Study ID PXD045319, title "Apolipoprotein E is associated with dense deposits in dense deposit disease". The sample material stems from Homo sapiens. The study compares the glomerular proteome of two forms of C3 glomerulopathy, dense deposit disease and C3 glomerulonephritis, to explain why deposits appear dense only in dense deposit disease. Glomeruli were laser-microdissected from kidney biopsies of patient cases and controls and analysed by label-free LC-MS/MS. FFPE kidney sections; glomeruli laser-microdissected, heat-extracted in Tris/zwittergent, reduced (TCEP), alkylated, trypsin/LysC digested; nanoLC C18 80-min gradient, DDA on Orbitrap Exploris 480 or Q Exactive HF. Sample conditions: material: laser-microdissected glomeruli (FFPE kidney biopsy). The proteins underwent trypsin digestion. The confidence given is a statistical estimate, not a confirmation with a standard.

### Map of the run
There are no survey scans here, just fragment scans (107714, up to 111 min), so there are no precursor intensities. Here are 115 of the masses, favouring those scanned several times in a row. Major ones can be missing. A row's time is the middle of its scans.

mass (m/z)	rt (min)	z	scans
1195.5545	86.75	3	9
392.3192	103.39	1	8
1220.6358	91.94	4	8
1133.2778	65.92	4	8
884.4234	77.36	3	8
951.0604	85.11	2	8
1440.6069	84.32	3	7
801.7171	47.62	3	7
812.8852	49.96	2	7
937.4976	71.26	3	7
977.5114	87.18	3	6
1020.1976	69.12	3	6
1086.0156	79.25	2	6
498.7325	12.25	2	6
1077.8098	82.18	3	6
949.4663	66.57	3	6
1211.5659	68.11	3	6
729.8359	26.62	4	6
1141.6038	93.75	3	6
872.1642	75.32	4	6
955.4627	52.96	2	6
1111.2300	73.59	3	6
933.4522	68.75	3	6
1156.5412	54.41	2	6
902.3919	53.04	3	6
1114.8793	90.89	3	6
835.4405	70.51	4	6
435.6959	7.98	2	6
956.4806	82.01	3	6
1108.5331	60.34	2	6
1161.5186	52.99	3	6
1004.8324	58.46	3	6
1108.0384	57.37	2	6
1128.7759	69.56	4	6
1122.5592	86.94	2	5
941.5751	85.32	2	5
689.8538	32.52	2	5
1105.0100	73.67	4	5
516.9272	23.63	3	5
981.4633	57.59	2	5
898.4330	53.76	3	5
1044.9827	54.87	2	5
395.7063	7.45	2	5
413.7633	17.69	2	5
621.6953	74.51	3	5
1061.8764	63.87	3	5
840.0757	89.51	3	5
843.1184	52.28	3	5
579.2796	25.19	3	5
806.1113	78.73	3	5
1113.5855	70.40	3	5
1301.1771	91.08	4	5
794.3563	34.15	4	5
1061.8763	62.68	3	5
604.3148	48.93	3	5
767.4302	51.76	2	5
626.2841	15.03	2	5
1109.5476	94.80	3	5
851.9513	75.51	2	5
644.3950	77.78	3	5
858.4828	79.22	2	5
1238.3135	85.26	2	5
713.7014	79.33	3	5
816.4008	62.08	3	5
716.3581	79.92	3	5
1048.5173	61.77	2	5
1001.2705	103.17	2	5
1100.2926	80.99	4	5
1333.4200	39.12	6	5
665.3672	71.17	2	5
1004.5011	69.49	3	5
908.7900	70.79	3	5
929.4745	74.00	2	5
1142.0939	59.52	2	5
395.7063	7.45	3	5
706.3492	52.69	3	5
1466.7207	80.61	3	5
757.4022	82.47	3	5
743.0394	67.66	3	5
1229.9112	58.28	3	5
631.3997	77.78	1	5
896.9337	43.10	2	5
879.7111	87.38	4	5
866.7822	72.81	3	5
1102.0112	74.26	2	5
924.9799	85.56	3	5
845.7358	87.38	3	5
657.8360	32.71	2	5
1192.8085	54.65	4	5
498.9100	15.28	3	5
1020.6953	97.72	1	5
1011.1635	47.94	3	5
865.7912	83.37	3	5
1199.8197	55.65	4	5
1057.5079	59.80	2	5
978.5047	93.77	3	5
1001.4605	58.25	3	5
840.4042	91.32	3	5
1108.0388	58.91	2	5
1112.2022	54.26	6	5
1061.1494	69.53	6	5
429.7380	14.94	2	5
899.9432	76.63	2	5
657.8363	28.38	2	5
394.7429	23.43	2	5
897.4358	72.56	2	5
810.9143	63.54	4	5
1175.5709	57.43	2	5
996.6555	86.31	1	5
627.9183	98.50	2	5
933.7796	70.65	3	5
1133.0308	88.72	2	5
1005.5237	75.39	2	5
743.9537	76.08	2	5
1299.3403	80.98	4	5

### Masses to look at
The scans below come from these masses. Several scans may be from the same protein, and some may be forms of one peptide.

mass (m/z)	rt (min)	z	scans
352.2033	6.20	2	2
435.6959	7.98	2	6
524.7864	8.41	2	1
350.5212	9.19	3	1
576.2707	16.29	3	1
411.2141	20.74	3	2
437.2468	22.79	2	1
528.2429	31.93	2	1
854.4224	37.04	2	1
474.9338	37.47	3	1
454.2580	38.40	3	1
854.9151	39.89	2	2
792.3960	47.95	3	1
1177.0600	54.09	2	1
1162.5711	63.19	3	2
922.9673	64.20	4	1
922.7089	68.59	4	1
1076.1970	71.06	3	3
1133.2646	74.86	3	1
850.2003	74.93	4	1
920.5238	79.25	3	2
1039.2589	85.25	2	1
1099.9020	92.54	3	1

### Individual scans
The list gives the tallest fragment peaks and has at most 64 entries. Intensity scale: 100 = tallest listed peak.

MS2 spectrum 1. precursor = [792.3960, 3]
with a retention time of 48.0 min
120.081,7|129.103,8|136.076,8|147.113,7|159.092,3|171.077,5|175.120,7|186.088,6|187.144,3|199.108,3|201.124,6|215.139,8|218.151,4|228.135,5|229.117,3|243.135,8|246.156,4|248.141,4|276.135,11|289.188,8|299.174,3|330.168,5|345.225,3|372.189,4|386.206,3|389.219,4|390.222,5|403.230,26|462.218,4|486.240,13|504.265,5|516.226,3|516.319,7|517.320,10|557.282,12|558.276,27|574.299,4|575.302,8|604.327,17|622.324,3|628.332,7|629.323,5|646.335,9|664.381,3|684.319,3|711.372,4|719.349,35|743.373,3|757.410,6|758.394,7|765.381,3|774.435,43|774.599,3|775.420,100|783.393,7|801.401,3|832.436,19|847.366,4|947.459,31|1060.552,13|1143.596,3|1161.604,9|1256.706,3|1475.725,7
Rank 1: IESSSPTVVEGQTLDLN(deam)C(cam)VVAR
Match probability: 0.99
Fragment annotation:
175.120: y1
246.156: y2
345.225: y3
604.327: y5
719.349: y6
832.436: y7
947.459: y8
1060.552: y9
1161.604: y10
1475.725: y13
243.135: b2
330.168: b3
801.401: b8
1143.596: y10-18
684.319: b7-18
783.393: b8-18
215.139: a2

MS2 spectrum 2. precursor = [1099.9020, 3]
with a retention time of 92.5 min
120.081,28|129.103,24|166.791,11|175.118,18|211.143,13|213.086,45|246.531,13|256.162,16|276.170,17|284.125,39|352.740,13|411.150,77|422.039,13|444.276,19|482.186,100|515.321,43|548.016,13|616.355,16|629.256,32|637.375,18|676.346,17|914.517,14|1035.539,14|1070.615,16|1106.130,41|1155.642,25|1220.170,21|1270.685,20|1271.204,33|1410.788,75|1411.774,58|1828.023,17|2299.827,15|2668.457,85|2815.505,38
Rank 1: (pyro)-QSPDAFETEVAAQLAAFKPIGGEIEVTPSALK
Match probability: 0.90
Fragment annotation:
515.321: y5
616.355: y6
1410.788: y14
1828.023: y18
914.517: y18^2
1070.615: y21^2
1106.130: y22^2
1155.642: y23^2
1220.170: y24^2
1270.685: y25^2
411.150: b4
482.186: b5
629.256: b6
129.103: y1-18
211.143: int PI
213.086: int PD
276.170: int FK
284.125: int PDA
120.081: F immonium

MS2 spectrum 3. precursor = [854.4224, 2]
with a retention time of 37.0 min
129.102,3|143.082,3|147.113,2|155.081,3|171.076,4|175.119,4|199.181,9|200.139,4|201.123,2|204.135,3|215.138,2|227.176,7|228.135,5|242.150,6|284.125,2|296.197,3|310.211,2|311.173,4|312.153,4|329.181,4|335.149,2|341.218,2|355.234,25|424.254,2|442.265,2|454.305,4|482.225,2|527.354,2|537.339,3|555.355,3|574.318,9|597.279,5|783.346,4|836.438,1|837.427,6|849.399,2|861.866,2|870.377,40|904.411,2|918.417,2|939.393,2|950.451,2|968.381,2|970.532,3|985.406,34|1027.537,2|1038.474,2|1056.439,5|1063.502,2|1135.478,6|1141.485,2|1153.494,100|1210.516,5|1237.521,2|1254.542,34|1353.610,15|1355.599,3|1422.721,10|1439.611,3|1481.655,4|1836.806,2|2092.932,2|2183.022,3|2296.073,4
Rank 1: LLQVTPADSGEYVC(cam)R
Match probability: 0.99
Fragment annotation:
175.119: y1
335.149: y2
597.279: y4
783.346: y6
870.377: y7
985.406: y8
1056.439: y9
1153.494: y10
1254.542: y11
1353.610: y12
1481.655: y13
227.176: b2
355.234: b3
454.305: b4
555.355: b5
968.381: y8-17
1135.478: y10-18
1237.521: y11-17
537.339: b5-18
199.181: a2
527.354: a5
200.139: int QV-28
201.123: int VT
228.135: int QV
242.150: int LQ
284.125: int PAD
311.173: int QVT-18
329.181: int QVT
341.218: int LQV
442.265: int LQVT

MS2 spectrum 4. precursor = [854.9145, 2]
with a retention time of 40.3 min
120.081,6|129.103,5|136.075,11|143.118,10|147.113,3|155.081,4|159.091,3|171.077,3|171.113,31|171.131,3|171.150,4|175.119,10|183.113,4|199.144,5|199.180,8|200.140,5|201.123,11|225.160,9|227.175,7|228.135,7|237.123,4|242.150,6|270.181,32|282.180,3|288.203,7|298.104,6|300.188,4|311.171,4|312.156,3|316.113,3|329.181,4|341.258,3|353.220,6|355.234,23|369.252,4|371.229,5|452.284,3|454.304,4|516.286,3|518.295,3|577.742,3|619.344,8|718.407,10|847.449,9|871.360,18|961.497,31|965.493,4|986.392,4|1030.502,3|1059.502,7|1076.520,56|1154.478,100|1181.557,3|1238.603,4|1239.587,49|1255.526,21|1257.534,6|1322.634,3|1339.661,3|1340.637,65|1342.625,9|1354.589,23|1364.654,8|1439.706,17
Rank 1: unknown

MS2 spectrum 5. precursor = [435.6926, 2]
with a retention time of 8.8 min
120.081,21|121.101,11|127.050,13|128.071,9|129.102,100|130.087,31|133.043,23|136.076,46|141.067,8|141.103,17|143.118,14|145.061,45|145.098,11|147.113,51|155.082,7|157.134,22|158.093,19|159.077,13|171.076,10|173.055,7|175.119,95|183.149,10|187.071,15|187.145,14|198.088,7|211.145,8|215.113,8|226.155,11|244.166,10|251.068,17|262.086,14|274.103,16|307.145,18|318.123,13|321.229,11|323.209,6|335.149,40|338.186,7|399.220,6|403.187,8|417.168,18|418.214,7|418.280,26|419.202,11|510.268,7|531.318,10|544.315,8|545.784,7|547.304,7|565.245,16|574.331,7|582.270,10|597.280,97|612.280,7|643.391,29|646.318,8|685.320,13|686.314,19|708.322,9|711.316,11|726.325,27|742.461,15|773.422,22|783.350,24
Compared with scan 3, this peptide measures about 837.46 Da lighter. Recurring here: scan 3's y1, y2, y4 and y6.
Rank 1: SGEYVC(cam)R
Match probability: 0.95
Fragment annotation:
175.119: y1
335.149: y2
597.280: y4
726.325: y5
783.350: y6
145.061: b2
274.103: b3
158.093: y1-17
318.123: y2-17
127.050: b2-18
133.043: C(cam) immonium
136.076: Y immonium

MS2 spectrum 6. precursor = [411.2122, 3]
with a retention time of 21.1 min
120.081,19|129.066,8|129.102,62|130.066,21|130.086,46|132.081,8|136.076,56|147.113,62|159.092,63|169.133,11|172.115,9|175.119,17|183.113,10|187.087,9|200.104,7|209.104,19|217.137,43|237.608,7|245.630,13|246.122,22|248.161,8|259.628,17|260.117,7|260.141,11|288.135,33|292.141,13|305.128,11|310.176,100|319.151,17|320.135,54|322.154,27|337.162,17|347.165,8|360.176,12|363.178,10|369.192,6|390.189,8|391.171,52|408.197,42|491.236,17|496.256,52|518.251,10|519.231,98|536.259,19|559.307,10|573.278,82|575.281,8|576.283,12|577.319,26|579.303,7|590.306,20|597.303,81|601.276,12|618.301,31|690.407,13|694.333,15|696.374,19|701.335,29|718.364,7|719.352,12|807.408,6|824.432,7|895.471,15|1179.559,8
Rank 1: QAHAQVTWYK
Match probability: 0.99
Fragment annotation:
147.113: y1
310.176: y2
496.256: y3
597.303: y4
696.374: y5
824.432: y6
895.471: y7
200.104: b2
337.162: b3
408.197: b4
536.259: b5
129.102: y1-18
130.086: y1-17
807.408: y6-17
319.151: b3-18
320.135: b3-17
390.189: b4-18
391.171: b4-17
518.251: b5-18
519.231: b5-17
259.628: b5-18^2
260.117: b5-17^2
618.301: b6-17
718.364: b7-18
719.352: b7-17
360.176: b7-17^2
209.104: int AH
260.141: int TW-28
288.135: int TW
136.076: Y immonium
159.092: W immonium

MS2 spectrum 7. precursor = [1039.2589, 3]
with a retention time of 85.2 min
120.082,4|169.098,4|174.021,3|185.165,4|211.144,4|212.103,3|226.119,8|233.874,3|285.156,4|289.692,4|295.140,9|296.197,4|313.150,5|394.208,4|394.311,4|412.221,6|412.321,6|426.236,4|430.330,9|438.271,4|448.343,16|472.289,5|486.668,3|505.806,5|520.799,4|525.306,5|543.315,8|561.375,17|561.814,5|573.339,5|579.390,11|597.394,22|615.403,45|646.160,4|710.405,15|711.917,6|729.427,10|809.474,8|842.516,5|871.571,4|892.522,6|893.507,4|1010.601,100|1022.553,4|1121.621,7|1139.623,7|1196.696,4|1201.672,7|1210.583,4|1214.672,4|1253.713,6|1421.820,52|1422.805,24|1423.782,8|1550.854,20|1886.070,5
Rank 1: VLGSSVPLEASVLVTIEPAGSVPALGVTPTVR
Match probability: 0.90
Fragment annotation:
472.289: y4
573.339: y5
729.427: y7
842.516: y8
1010.601: y10
505.806: y10^2
1196.696: y12
1253.713: y13
1421.820: y15
1550.854: y16
1423.782: y29^2
543.315: b6
1139.623: b12
426.236: b5-18
525.306: b6-18
1022.553: b11-18
1121.621: b12-18
185.165: a2
169.098: int PA
211.144: int PL
226.119: int PAG
313.150: int PAGS
412.221: int PAGSV
438.271: int PALGV

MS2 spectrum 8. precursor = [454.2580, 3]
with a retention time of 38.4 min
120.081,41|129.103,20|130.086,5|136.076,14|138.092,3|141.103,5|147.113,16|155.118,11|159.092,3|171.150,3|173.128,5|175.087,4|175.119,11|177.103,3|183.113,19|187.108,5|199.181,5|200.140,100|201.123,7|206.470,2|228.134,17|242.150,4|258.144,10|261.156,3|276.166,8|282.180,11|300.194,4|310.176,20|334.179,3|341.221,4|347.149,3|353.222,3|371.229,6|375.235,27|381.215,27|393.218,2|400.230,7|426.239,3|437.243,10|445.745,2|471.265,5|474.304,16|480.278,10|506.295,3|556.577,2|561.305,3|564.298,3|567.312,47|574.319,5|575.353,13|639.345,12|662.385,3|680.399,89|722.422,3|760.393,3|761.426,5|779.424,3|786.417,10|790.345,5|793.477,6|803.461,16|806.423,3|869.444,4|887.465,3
Rank 1: KGPEGLGFTVVTR
Match probability: 0.99
Fragment annotation:
175.119: y1
276.166: y2
375.235: y3
474.304: y4
575.353: y5
722.422: y6
639.345: b7
786.417: b8
887.465: b9
761.426: y7-18
381.215: y7-18^2
869.444: b9-18
228.134: int GLG
282.180: int TVV-18
300.194: int TVV
120.081: F immonium

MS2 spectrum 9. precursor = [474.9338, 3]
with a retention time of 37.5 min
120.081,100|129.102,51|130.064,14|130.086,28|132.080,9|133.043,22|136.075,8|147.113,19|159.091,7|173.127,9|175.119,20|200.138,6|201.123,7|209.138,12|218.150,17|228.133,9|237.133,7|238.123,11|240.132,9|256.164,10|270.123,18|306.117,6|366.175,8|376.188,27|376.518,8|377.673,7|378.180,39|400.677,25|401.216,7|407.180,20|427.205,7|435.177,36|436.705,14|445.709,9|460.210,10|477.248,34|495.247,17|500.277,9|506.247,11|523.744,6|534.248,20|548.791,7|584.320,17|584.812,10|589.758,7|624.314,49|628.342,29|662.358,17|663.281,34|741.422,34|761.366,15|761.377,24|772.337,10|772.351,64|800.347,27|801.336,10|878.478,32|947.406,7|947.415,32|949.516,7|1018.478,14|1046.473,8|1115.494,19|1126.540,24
Rank 1: VK(fo)AFAHLQVPER
Match probability: 0.90
Fragment annotation:
175.119: y1
401.216: y3
500.277: y4
628.342: y5
741.422: y6
878.478: y7
949.516: y8
548.791: y9^2
584.320: y10^2
662.358: y11^2
256.164: b2
427.205: int AFAH
120.081: F immonium

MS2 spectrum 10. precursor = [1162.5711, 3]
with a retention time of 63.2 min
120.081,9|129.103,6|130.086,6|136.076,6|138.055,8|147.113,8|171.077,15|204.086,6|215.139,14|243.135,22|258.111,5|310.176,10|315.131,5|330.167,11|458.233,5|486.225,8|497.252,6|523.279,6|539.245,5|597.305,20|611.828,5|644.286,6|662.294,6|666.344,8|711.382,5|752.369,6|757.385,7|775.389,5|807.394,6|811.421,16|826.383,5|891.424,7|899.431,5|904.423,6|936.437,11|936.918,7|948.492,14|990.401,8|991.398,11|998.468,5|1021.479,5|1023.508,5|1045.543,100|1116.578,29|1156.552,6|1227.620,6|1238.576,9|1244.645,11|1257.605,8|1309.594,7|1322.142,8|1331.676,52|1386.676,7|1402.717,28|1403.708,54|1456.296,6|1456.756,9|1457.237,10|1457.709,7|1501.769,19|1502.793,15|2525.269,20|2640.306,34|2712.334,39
Rank 1: IESSSASLAN(deam)GHTLDLNC(cam)LVASQAPHTITWYK
Match probability: 0.90
Fragment annotation:
147.113: y1
310.176: y2
597.305: y4
948.492: y7
1045.543: y8
523.279: y8^2
1116.578: y9
1244.645: y10
1331.676: y11
666.344: y11^2
1402.717: y12
1501.769: y13
2525.269: y22
2640.306: y23
243.135: b2
330.167: b3
662.294: b7
775.389: b8
936.437: b18^2
129.103: y1-18
130.086: y1-17
1227.620: y10-17
1403.708: y25-18^2
486.225: b5-18
644.286: b7-18
757.385: b8-18
1238.576: b13-18
215.139: a2
136.076: Y immonium

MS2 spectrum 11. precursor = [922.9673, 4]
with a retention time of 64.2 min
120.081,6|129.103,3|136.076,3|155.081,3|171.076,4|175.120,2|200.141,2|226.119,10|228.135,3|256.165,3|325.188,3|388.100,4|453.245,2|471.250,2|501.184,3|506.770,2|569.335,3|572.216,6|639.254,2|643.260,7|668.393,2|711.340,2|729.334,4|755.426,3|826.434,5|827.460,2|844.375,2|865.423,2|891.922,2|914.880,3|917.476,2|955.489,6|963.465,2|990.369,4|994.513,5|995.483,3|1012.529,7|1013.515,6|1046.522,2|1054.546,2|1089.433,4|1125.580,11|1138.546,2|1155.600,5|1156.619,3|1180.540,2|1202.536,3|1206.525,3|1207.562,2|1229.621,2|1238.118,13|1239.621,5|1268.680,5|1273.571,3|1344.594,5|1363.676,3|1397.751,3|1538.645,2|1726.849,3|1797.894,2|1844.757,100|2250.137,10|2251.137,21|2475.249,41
Rank 1: QVEVIVDTGAMAPGAPQVQAEEAELTVEAGHTATLR
Match probability: 0.90
Fragment annotation:
175.120: y1
755.426: y7
955.489: y9
1054.546: y10
1155.600: y11
1268.680: y12
1397.751: y13
1726.849: y16
1797.894: y17
963.465: y18^2
2250.137: y21
1125.580: y21^2
2475.249: y24
1238.118: y24^2
228.135: b2
569.335: b5
668.393: b6
1012.529: b10
1229.621: y24-17^2
994.513: b10-18
200.141: a2
226.119: int APG
325.188: int PQV
453.245: int PQVQ
2251.137: y21 iso1

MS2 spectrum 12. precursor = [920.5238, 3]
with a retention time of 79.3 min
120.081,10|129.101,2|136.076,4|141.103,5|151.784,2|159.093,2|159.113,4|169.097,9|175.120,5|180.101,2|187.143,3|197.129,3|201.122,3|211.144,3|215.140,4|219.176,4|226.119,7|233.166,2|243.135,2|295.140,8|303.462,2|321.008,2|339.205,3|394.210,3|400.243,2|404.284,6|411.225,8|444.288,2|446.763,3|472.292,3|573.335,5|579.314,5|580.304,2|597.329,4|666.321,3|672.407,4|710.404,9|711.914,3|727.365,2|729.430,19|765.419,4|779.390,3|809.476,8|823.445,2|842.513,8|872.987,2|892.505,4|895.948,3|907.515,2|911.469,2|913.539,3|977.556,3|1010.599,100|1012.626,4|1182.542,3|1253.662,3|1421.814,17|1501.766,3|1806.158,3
Relative to scan 7, this peptide measures about 356.21 Da lighter. Shared peaks include scan 7's y4, y5, y7, y8, y10 and y15.
Rank 1: SVPLEASVLVTIEPAGSVPALGVTPTVR
Match probability: 0.90
Fragment annotation:
175.120: y1
472.292: y4
573.335: y5
672.407: y6
729.430: y7
842.513: y8
913.539: y9
1010.599: y10
1421.814: y15
597.329: b6
169.097: b2-18
579.314: b6-18
765.419: b8-18
977.556: b10-18
159.113: a2
187.143: int TI-28
197.129: int VP
201.122: int VT
211.144: int PL
215.140: int TI
226.119: int PAG
243.135: int LE
339.205: int PALG
411.225: int PLEA

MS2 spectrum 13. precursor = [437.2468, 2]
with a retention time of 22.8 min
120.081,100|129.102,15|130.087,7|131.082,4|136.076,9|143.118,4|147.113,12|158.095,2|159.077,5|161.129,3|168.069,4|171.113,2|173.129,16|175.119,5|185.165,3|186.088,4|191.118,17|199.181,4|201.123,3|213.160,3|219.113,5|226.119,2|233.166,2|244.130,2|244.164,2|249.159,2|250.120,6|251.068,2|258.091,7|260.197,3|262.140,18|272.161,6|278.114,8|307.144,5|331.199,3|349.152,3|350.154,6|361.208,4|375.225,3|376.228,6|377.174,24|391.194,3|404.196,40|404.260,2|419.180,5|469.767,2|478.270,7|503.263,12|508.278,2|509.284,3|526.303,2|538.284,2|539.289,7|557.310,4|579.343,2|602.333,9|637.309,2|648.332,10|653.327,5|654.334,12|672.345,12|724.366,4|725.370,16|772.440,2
Rank 1: TGIVVPC(cam)K
Match probability: 0.99
Fragment annotation:
147.113: y1
307.144: y2
404.196: y3
503.263: y4
602.333: y5
772.440: y7
159.077: b2
272.161: b3
129.102: y1-18
130.087: y1-17
131.082: a2
244.164: a3

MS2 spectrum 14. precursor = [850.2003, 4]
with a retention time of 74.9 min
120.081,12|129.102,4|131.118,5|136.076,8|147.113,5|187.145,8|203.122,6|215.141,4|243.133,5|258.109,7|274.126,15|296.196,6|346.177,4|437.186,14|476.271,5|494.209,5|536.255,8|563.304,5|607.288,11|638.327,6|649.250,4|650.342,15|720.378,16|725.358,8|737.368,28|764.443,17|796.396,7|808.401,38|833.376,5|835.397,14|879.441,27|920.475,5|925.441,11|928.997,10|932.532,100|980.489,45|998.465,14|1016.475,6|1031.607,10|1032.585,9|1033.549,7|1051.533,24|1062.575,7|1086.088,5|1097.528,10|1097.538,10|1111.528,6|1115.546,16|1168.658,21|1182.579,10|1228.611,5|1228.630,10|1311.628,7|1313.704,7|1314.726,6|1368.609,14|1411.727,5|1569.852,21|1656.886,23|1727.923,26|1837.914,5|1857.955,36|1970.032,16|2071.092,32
Rank 1: VMGSSGPLEASVLVTIEASGSSAVHVPAPGGAPPIR
Match probability: 0.90
Fragment annotation:
764.443: y8
932.532: y10
1031.607: y11
1168.658: y12
1569.852: y17
1656.886: y18
1727.923: y19
928.997: y20^2
1970.032: y21
2071.092: y22
1016.475: b11
1115.546: b12
1228.630: b13
920.475: y20-17^2
998.465: b11-18
1097.528: b12-18
203.122: a2
Probably co-isolated: LC(cam)YVALDFEQEMATAASSSSLEK, 3+, precursor 850.73. Ions: y1 147.113, b3 437.186, y4 476.271, b4 536.255, y5 563.304, b5 607.288, y6 650.342, b6 720.378, y7 737.368, y8 808.401, y9 879.441, y10 980.489, y11 1051.533, b11 1368.609

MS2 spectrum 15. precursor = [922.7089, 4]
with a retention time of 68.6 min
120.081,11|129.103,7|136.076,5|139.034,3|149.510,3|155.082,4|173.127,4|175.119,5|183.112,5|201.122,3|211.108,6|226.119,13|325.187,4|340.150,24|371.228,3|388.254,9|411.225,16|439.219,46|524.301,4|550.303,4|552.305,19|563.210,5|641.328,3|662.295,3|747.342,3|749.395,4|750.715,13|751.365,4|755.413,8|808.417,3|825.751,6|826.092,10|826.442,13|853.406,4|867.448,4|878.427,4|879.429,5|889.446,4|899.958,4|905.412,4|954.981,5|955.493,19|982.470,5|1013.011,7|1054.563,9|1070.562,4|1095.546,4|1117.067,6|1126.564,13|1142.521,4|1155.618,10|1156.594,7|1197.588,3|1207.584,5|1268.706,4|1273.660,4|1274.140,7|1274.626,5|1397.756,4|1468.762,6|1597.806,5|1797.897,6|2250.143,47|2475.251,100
Compared with scan 11, the neutral mass is about 1.03 Da lighter. Shared peaks include scan 11's y9, y10, y11, y12, y13, y17, y21 and y24.
Rank 1: (pyro)-QVEVIVDTGAM(ox)APGAPQVQAEEAELTVEAGHTATLR
Match probability: 0.99
Fragment annotation:
175.119: y1
755.413: y7
826.442: y8
955.493: y9
1054.563: y10
1155.618: y11
1268.706: y12
1397.756: y13
1468.762: y14
1597.806: y15
1797.897: y17
1013.011: y19^2
2250.143: y21
750.715: y21^3
2475.251: y24
825.751: y24^3
1273.660: y25^2
211.108: b2
340.150: b3
439.219: b4
552.305: b5
867.448: b8
1142.521: b11
954.981: y18-17^2
1117.067: y21-17^2
183.112: a2
411.225: a4
155.082: int PG
173.127: int TV-28
201.122: int TV
226.119: int PQ
325.187: int PQV
826.092: y24^3 iso1

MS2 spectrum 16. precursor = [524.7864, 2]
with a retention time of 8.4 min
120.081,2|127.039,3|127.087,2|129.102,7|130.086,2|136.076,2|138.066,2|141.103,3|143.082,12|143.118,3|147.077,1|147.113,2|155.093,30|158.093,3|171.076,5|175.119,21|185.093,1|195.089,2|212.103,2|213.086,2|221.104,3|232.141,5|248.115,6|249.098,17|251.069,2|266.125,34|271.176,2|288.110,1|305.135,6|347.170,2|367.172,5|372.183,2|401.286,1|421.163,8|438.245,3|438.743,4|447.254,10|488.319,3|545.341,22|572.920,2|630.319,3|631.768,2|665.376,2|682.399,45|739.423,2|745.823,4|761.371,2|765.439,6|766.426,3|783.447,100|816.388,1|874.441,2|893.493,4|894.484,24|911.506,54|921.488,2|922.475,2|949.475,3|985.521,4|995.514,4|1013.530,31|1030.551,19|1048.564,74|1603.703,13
Rank 1: HQTHGSLLR
Match probability: 0.99
Fragment annotation:
175.119: y1
401.286: y3
488.319: y4
545.341: y5
682.399: y6
783.447: y7
911.506: y8
266.125: b2
367.172: b3
761.371: b7
158.093: y1-17
271.176: y2-17
665.376: y6-17
765.439: y7-18
766.426: y7-17
893.493: y8-18
894.484: y8-17
447.254: y8-18^2
248.115: b2-18
249.098: b2-17
372.183: b7-18^2
1048.564: parent
195.089: int HG

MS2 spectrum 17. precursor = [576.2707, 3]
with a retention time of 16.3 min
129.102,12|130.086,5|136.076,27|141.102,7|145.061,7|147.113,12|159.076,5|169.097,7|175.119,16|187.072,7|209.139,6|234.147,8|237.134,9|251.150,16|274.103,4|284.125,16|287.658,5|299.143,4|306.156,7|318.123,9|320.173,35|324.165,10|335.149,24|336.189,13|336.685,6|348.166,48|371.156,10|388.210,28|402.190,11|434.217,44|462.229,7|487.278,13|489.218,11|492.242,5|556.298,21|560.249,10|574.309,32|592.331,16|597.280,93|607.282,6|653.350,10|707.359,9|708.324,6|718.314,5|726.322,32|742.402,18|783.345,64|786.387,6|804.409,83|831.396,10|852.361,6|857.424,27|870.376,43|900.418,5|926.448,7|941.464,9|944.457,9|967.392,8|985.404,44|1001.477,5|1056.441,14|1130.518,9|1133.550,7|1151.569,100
Compared with scan 5, the neutral mass is about 856.42 Da heavier. Shared peaks include that scan's y1, y2, y4, y5 and y6. Moved by the same mass: scan 5's b2 to 1001.477 (b10 here), b3 to 1130.518 (b11 here).
Rank 1: LHHVSPADSGEYVC(cam)R
Match probability: 0.99
Fragment annotation:
175.119: y1
335.149: y2
434.217: y3
597.280: y4
299.143: y4^2
726.322: y5
783.345: y6
870.376: y7
985.404: y8
1056.441: y9
251.150: b2
388.210: b3
487.278: b4
574.309: b5
287.658: b5^2
742.402: b7
857.424: b8
944.457: b9
1001.477: b10
1130.518: b11
318.123: y2-17
852.361: y7-18
967.392: y8-18
556.298: b5-18
653.350: b6-18
926.448: b9-18
492.242: b10-18^2
141.102: int PA-28
145.061: int SG
159.076: int AD-28
169.097: int PA
187.072: int AD
209.139: int HV-28
237.134: int HV
274.103: int ADS
284.125: int PAD
306.156: int HVS-18
324.165: int HVS
371.156: int SPAD
136.076: Y immonium

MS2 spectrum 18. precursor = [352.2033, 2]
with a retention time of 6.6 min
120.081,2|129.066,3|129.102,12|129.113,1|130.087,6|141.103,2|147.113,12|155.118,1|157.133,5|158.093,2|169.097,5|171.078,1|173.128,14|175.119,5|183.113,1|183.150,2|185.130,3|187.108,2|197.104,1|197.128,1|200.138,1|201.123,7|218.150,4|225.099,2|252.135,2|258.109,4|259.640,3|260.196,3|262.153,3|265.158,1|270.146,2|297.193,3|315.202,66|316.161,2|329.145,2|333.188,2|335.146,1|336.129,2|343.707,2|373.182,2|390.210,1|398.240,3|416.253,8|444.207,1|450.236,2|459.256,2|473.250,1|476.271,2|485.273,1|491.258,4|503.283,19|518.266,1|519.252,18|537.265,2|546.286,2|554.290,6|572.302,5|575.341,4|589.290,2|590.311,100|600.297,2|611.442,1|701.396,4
Rank 1: ISSTPAK
Match probability: 0.99
Fragment annotation:
147.113: y1
218.150: y2
315.202: y3
416.253: y4
503.283: y5
590.311: y6
201.123: b2
129.102: y1-18
130.087: y1-17
200.138: y2-18
297.193: y3-18
398.240: y4-18
485.273: y5-18
572.302: y6-18
183.113: b2-18
270.146: b3-18
173.128: a2
141.103: int PA-28
169.097: int PA

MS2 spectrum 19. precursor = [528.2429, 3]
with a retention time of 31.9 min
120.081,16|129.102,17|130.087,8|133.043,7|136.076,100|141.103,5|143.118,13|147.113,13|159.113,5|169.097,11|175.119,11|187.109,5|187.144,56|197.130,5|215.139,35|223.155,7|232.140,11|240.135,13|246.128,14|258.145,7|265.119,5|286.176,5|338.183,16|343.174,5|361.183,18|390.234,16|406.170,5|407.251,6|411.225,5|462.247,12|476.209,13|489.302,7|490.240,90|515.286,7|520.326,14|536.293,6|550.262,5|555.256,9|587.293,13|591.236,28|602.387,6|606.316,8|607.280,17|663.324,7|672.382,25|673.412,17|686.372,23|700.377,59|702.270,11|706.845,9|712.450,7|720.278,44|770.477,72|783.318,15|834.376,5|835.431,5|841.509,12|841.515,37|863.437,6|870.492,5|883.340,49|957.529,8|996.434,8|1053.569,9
Rank 1: REGFPLYEDDEGR
Match probability: 0.99
Fragment annotation:
175.119: y1
232.140: y2
361.183: y3
476.209: y4
591.236: y5
720.278: y6
883.340: y7
996.434: y8
343.174: b3
490.240: b4
587.293: b5
700.377: b6
863.437: b7
702.270: y6-18
462.247: a4
672.382: a6
120.081: F immonium
136.076: Y immonium

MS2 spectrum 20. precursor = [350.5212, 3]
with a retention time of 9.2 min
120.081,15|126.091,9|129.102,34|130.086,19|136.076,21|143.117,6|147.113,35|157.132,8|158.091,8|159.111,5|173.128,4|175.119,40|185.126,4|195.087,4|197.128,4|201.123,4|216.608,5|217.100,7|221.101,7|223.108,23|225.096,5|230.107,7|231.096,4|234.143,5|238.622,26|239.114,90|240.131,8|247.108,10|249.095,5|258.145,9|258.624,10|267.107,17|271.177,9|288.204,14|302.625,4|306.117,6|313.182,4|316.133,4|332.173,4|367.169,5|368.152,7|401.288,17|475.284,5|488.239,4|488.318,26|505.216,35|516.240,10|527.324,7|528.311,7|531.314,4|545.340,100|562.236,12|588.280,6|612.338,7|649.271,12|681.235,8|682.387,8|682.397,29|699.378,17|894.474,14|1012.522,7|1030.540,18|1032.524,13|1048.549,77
Against scan 16, the neutral mass is about 0.98 Da heavier. Recurring here: that scan's y1, y3, y4, y5 and y6. Shifted by that mass: that scan's b2 to 267.107, b3 to 368.152.
Rank 1: HQ(deam)THGSLLR
Match probability: 0.98
Fragment annotation:
175.119: y1
288.204: y2
401.288: y3
488.318: y4
545.340: y5
682.397: y6
267.107: b2
368.152: b3
505.216: b4
562.236: b5
649.271: b6
158.091: y1-17
271.177: y2-17
527.324: y5-18
528.311: y5-17
894.474: y8-18
249.095: b2-18
316.133: b6-18^2
239.114: a2
173.128: int SL-28
195.087: int HG
201.123: int SL
231.096: int Q(deam)T
258.145: int GSL

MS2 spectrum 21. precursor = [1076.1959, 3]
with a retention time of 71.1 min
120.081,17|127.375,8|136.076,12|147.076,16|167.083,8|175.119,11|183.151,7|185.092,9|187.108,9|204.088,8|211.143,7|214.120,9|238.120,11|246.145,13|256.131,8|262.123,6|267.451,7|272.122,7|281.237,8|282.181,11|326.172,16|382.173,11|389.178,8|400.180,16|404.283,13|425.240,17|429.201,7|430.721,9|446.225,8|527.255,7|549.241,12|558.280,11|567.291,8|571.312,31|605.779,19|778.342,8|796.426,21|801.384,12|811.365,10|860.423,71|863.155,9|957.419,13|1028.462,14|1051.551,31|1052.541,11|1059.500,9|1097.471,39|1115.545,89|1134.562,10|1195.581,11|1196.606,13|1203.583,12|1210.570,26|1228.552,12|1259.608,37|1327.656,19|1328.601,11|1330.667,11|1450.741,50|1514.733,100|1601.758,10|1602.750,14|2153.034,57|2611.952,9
Rank 1: ANNNIDALEASIVISVSPSAGSPSAP(ox)GSSMPIR with an M+1 precursor
Match probability: 0.35
Alternatives: AN(deam)NNIDALEASIVISVSPSAGSPSAPGSSM(ox)PIR (0.15); ANN(deam)NIDALEASIVISVSPSAGSPSAPGSSM(ox)PIR (0.15); ANNN(deam)IDALEASIVISVSPSAGSPSAPGSSM(ox)PIR (0.10)
Fragment annotation, taking the likeliest candidate:
175.119: y1
860.423: y8
430.721: y8^2
1115.545: y11
558.280: y11^2
1259.608: y13
1514.733: y16
1601.758: y17
801.384: y17^2
527.255: b5
238.120: int PSA-18
256.131: int PSA
272.122: int SPS
400.180: int PSAGS
429.201: int DALE
1602.750: y17 iso1

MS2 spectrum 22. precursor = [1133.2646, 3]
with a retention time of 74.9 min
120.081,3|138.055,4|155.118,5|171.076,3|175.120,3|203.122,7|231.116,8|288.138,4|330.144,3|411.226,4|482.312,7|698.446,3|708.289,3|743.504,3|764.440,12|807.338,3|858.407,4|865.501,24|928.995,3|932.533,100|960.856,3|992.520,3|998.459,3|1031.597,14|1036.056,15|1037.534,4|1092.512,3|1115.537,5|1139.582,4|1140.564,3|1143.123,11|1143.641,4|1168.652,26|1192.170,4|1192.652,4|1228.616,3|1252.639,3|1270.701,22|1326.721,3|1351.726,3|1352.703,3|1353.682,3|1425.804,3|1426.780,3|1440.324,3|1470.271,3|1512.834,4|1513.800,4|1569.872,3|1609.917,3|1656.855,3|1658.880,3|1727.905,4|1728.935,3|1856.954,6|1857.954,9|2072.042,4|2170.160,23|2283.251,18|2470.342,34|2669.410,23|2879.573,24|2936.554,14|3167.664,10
The same neutral mass as scan 14, at another charge and at about the same time. The peaks in common include that scan's y8, y10, y11, y12, y17, y18, y19 and y20^2.
Rank 1: VMGSSGPLEASVLVTIEASGSSAVHVPAPGGAPPIR
Match probability: 0.99
Fragment annotation:
175.120: y1
482.312: y4
764.440: y8
932.533: y10
1031.597: y11
1168.652: y12
1425.804: y15
1512.834: y16
1569.872: y17
1656.855: y18
1727.905: y19
1856.954: y20
928.995: y20^2
1036.056: y22^2
2170.160: y23
2283.251: y24
1270.701: y27^2
2669.410: y28
2879.573: y30
2936.554: y31
3167.664: y34
231.116: b2
288.138: b3
858.407: b9
1115.537: b12
1228.616: b13
1326.721: y28-17^2
998.459: b11-18
203.122: a2
411.226: int PLEA
1857.954: y20 iso1

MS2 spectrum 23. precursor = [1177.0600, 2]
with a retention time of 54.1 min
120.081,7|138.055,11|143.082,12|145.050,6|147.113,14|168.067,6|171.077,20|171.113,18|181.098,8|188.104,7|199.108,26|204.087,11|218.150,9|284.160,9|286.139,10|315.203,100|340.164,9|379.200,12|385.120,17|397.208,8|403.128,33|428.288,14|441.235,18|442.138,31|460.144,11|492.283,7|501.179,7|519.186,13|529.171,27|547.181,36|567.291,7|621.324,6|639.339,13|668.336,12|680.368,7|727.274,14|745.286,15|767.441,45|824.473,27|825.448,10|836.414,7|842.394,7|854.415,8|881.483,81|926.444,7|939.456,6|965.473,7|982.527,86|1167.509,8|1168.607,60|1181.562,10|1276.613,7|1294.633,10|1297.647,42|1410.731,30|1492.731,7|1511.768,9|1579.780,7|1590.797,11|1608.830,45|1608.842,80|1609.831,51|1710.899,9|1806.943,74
Rank 1: C(pyrocam)SATGSPTPTLEWTGGPGGQLPAK
Match probability: 0.70
Fragment annotation:
147.113: y1
218.150: y2
315.203: y3
428.288: y4
767.441: y8
824.473: y9
881.483: y10
982.527: y11
1168.607: y12
1297.647: y13
1410.731: y14
1511.768: y15
1608.842: y16
1806.943: y18
403.128: b4
460.144: b5
547.181: b6
745.286: b8
1590.797: y16-18
385.120: b4-18
442.138: b5-18
529.171: b6-18
727.274: b8-18
1167.509: b12-18
519.186: a6
171.113: int PT-28
181.098: int PT-18
199.108: int PT
286.139: int SPT
340.164: int PGGQ
397.208: int PTPT
441.235: int PTLE
639.339: int PTPTLE

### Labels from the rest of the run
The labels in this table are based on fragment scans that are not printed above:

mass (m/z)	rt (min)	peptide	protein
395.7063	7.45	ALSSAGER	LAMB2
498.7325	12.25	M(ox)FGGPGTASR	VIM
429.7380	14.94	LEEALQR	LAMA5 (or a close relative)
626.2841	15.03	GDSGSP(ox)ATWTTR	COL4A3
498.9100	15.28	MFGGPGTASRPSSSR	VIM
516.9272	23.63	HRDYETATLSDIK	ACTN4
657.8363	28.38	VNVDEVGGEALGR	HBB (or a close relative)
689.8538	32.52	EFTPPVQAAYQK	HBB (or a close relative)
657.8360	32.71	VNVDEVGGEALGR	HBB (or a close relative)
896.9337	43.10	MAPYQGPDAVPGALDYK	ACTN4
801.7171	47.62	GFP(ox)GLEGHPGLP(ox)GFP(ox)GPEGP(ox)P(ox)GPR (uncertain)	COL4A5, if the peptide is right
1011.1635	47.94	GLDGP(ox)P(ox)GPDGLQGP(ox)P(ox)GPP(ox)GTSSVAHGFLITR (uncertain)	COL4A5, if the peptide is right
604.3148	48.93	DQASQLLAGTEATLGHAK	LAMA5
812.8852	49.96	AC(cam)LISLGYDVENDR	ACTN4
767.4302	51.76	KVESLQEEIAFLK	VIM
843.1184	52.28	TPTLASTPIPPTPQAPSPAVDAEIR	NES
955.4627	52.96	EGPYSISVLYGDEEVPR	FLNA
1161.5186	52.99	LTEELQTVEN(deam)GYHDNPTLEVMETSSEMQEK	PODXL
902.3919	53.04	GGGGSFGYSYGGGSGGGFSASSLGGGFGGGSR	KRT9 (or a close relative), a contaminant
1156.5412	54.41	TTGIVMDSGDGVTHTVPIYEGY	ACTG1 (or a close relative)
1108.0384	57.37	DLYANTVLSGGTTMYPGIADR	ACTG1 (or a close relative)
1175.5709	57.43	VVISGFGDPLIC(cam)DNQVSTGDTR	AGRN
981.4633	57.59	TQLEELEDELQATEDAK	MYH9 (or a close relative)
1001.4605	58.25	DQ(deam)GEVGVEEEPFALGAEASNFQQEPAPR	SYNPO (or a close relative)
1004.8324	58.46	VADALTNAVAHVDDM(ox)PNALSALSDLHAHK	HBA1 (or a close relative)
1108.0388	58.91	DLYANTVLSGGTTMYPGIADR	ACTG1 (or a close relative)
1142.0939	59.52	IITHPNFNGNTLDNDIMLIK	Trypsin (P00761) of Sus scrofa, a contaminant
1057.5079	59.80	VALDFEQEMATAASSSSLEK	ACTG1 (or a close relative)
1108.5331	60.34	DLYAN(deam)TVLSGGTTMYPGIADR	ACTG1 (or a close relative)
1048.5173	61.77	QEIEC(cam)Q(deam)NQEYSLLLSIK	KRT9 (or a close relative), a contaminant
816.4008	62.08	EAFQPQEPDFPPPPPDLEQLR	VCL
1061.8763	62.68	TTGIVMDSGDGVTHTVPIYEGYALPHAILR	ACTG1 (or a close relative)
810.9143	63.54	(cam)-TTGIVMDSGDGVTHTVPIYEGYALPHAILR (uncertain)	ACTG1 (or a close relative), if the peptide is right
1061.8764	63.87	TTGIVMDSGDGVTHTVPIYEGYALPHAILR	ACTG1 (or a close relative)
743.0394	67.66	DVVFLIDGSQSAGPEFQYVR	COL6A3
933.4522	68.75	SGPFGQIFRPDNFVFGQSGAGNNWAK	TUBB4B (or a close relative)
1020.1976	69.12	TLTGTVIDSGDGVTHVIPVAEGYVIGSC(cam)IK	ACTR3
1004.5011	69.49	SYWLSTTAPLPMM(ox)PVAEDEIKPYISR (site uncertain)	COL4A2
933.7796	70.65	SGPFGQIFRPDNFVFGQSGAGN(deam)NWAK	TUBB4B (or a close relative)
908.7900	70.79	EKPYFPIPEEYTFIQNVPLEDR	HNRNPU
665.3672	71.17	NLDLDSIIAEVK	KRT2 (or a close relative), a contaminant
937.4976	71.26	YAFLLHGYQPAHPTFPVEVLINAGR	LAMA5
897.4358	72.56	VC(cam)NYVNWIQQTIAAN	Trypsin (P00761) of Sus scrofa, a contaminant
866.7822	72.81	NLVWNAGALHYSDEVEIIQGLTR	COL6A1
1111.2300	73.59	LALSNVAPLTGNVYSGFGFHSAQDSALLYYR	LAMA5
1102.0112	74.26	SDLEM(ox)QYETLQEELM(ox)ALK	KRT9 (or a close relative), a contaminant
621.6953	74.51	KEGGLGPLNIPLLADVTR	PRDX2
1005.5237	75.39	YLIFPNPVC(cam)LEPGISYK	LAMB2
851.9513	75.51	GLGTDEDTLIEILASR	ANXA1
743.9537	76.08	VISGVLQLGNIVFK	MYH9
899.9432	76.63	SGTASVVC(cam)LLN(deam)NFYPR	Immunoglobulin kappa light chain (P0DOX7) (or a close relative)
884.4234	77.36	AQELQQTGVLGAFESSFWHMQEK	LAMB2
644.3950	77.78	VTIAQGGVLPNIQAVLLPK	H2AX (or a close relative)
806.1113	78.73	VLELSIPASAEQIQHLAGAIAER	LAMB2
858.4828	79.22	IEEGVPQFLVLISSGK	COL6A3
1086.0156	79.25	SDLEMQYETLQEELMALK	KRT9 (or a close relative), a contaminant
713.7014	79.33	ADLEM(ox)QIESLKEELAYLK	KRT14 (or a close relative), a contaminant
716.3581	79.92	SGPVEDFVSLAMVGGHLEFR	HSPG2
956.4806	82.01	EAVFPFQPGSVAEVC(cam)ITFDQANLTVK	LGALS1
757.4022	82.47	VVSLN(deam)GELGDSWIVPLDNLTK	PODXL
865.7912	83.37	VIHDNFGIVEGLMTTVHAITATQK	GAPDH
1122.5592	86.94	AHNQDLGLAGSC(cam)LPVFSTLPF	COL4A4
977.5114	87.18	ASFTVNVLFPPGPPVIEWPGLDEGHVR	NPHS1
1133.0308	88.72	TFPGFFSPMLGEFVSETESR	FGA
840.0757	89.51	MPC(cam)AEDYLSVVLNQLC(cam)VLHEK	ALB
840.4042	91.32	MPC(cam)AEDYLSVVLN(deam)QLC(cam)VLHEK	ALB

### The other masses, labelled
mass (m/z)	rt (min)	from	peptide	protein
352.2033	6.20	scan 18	ISSTPAK	HSPG2
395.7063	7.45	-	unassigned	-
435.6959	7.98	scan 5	SGEYVC(cam)R	HSPG2
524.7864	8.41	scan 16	HQTHGSLLR	HSPG2
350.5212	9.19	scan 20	HQ(deam)THGSLLR	HSPG2
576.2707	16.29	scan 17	LHHVSPADSGEYVC(cam)R	HSPG2
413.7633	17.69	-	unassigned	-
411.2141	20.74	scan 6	QAHAQVTWYK	HSPG2
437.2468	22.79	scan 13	TGIVVPC(cam)K	PARD3B
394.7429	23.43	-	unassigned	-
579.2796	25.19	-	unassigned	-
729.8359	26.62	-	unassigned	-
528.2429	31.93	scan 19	REGFPLYEDDEGR	PARD3B
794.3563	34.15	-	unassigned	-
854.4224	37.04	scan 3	LLQVTPADSGEYVC(cam)R	HSPG2
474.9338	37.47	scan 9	VK(fo)AFAHLQVPER	HSPG2
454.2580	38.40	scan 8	KGPEGLGFTVVTR	PARD3B
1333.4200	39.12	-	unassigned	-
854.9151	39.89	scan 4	unassigned	-
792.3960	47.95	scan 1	IESSSPTVVEGQTLDLN(deam)C(cam)VVAR	HSPG2
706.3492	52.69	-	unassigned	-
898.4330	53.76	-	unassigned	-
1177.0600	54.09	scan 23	C(pyrocam)SATGSPTPTLEWTGGPGGQLPAK (uncertain)	HSPG2, if the peptide is right
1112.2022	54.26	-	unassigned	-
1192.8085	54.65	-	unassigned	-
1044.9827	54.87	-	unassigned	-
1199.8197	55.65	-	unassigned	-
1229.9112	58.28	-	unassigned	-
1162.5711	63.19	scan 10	IESSSASLAN(deam)GHTLDLNC(cam)LVASQAPHTITWYK	HSPG2
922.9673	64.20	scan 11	QVEVIVDTGAMAPGAPQVQAEEAELTVEAGHTATLR	HSPG2
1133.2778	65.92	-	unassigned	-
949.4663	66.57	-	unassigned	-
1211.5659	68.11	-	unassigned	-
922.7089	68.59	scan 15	(pyro)-QVEVIVDTGAM(ox)APGAPQVQAEEAELTVEAGHTATLR	HSPG2
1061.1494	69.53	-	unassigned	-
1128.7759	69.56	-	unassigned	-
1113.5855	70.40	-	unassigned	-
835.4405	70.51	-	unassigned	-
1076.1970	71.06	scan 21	ANNNIDALEASIVISVSPSAGSPSAP(ox)GSSMPIR with an M+1 precursor (only a guess)	HSPG2, if the peptide is right
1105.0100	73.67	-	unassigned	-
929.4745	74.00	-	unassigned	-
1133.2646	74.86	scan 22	VMGSSGPLEASVLVTIEASGSSAVHVPAPGGAPPIR	HSPG2
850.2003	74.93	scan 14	VMGSSGPLEASVLVTIEASGSSAVHVPAPGGAPPIR	HSPG2
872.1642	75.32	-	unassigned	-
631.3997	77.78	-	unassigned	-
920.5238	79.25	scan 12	SVPLEASVLVTIEPAGSVPALGVTPTVR	HSPG2
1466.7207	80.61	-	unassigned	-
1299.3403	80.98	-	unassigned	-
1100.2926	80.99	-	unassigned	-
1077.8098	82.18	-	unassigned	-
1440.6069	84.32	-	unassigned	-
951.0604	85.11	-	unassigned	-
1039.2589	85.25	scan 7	VLGSSVPLEASVLVTIEPAGSVPALGVTPTVR	HSPG2
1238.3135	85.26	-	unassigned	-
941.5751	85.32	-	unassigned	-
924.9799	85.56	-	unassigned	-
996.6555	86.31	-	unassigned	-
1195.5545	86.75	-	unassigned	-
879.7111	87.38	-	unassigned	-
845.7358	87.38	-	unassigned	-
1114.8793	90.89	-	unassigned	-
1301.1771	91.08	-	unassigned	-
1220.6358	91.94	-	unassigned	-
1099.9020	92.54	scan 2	(pyro)-QSPDAFETEVAAQLAAFKPIGGEIEVTPSALK	PARD3B
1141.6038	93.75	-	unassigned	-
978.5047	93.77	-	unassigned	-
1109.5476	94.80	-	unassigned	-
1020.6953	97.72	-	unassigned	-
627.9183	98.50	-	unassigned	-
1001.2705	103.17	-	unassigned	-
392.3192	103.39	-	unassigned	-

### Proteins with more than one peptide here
- Scans 1, 3, 5, 6, 7, 9, 10, 11, 12, 14, 15, 16, 17, 18, 20 and 22: 13 peptides of Basement membrane-specific heparan sulfate proteoglycan core protein (HSPG2, P98160). These scans cover residues 2112-2118, 2196-2204, 2271-2280, 2409-2440, 2490-2504, 2538-2569, 2634-2655, 2780-2830, 3149-3155, 3197-3232 and 3650-3661 of its 4391 residues. Scans 21 and 23 may belong here too.
- Scans 2, 8, 13 and 19: 4 peptides of Partitioning defective 3 homolog B (PARD3B, Q8TEW8). These scans cover residues 10-17, 99-130, 388-400 and 1038-1050 of its 1205 residues.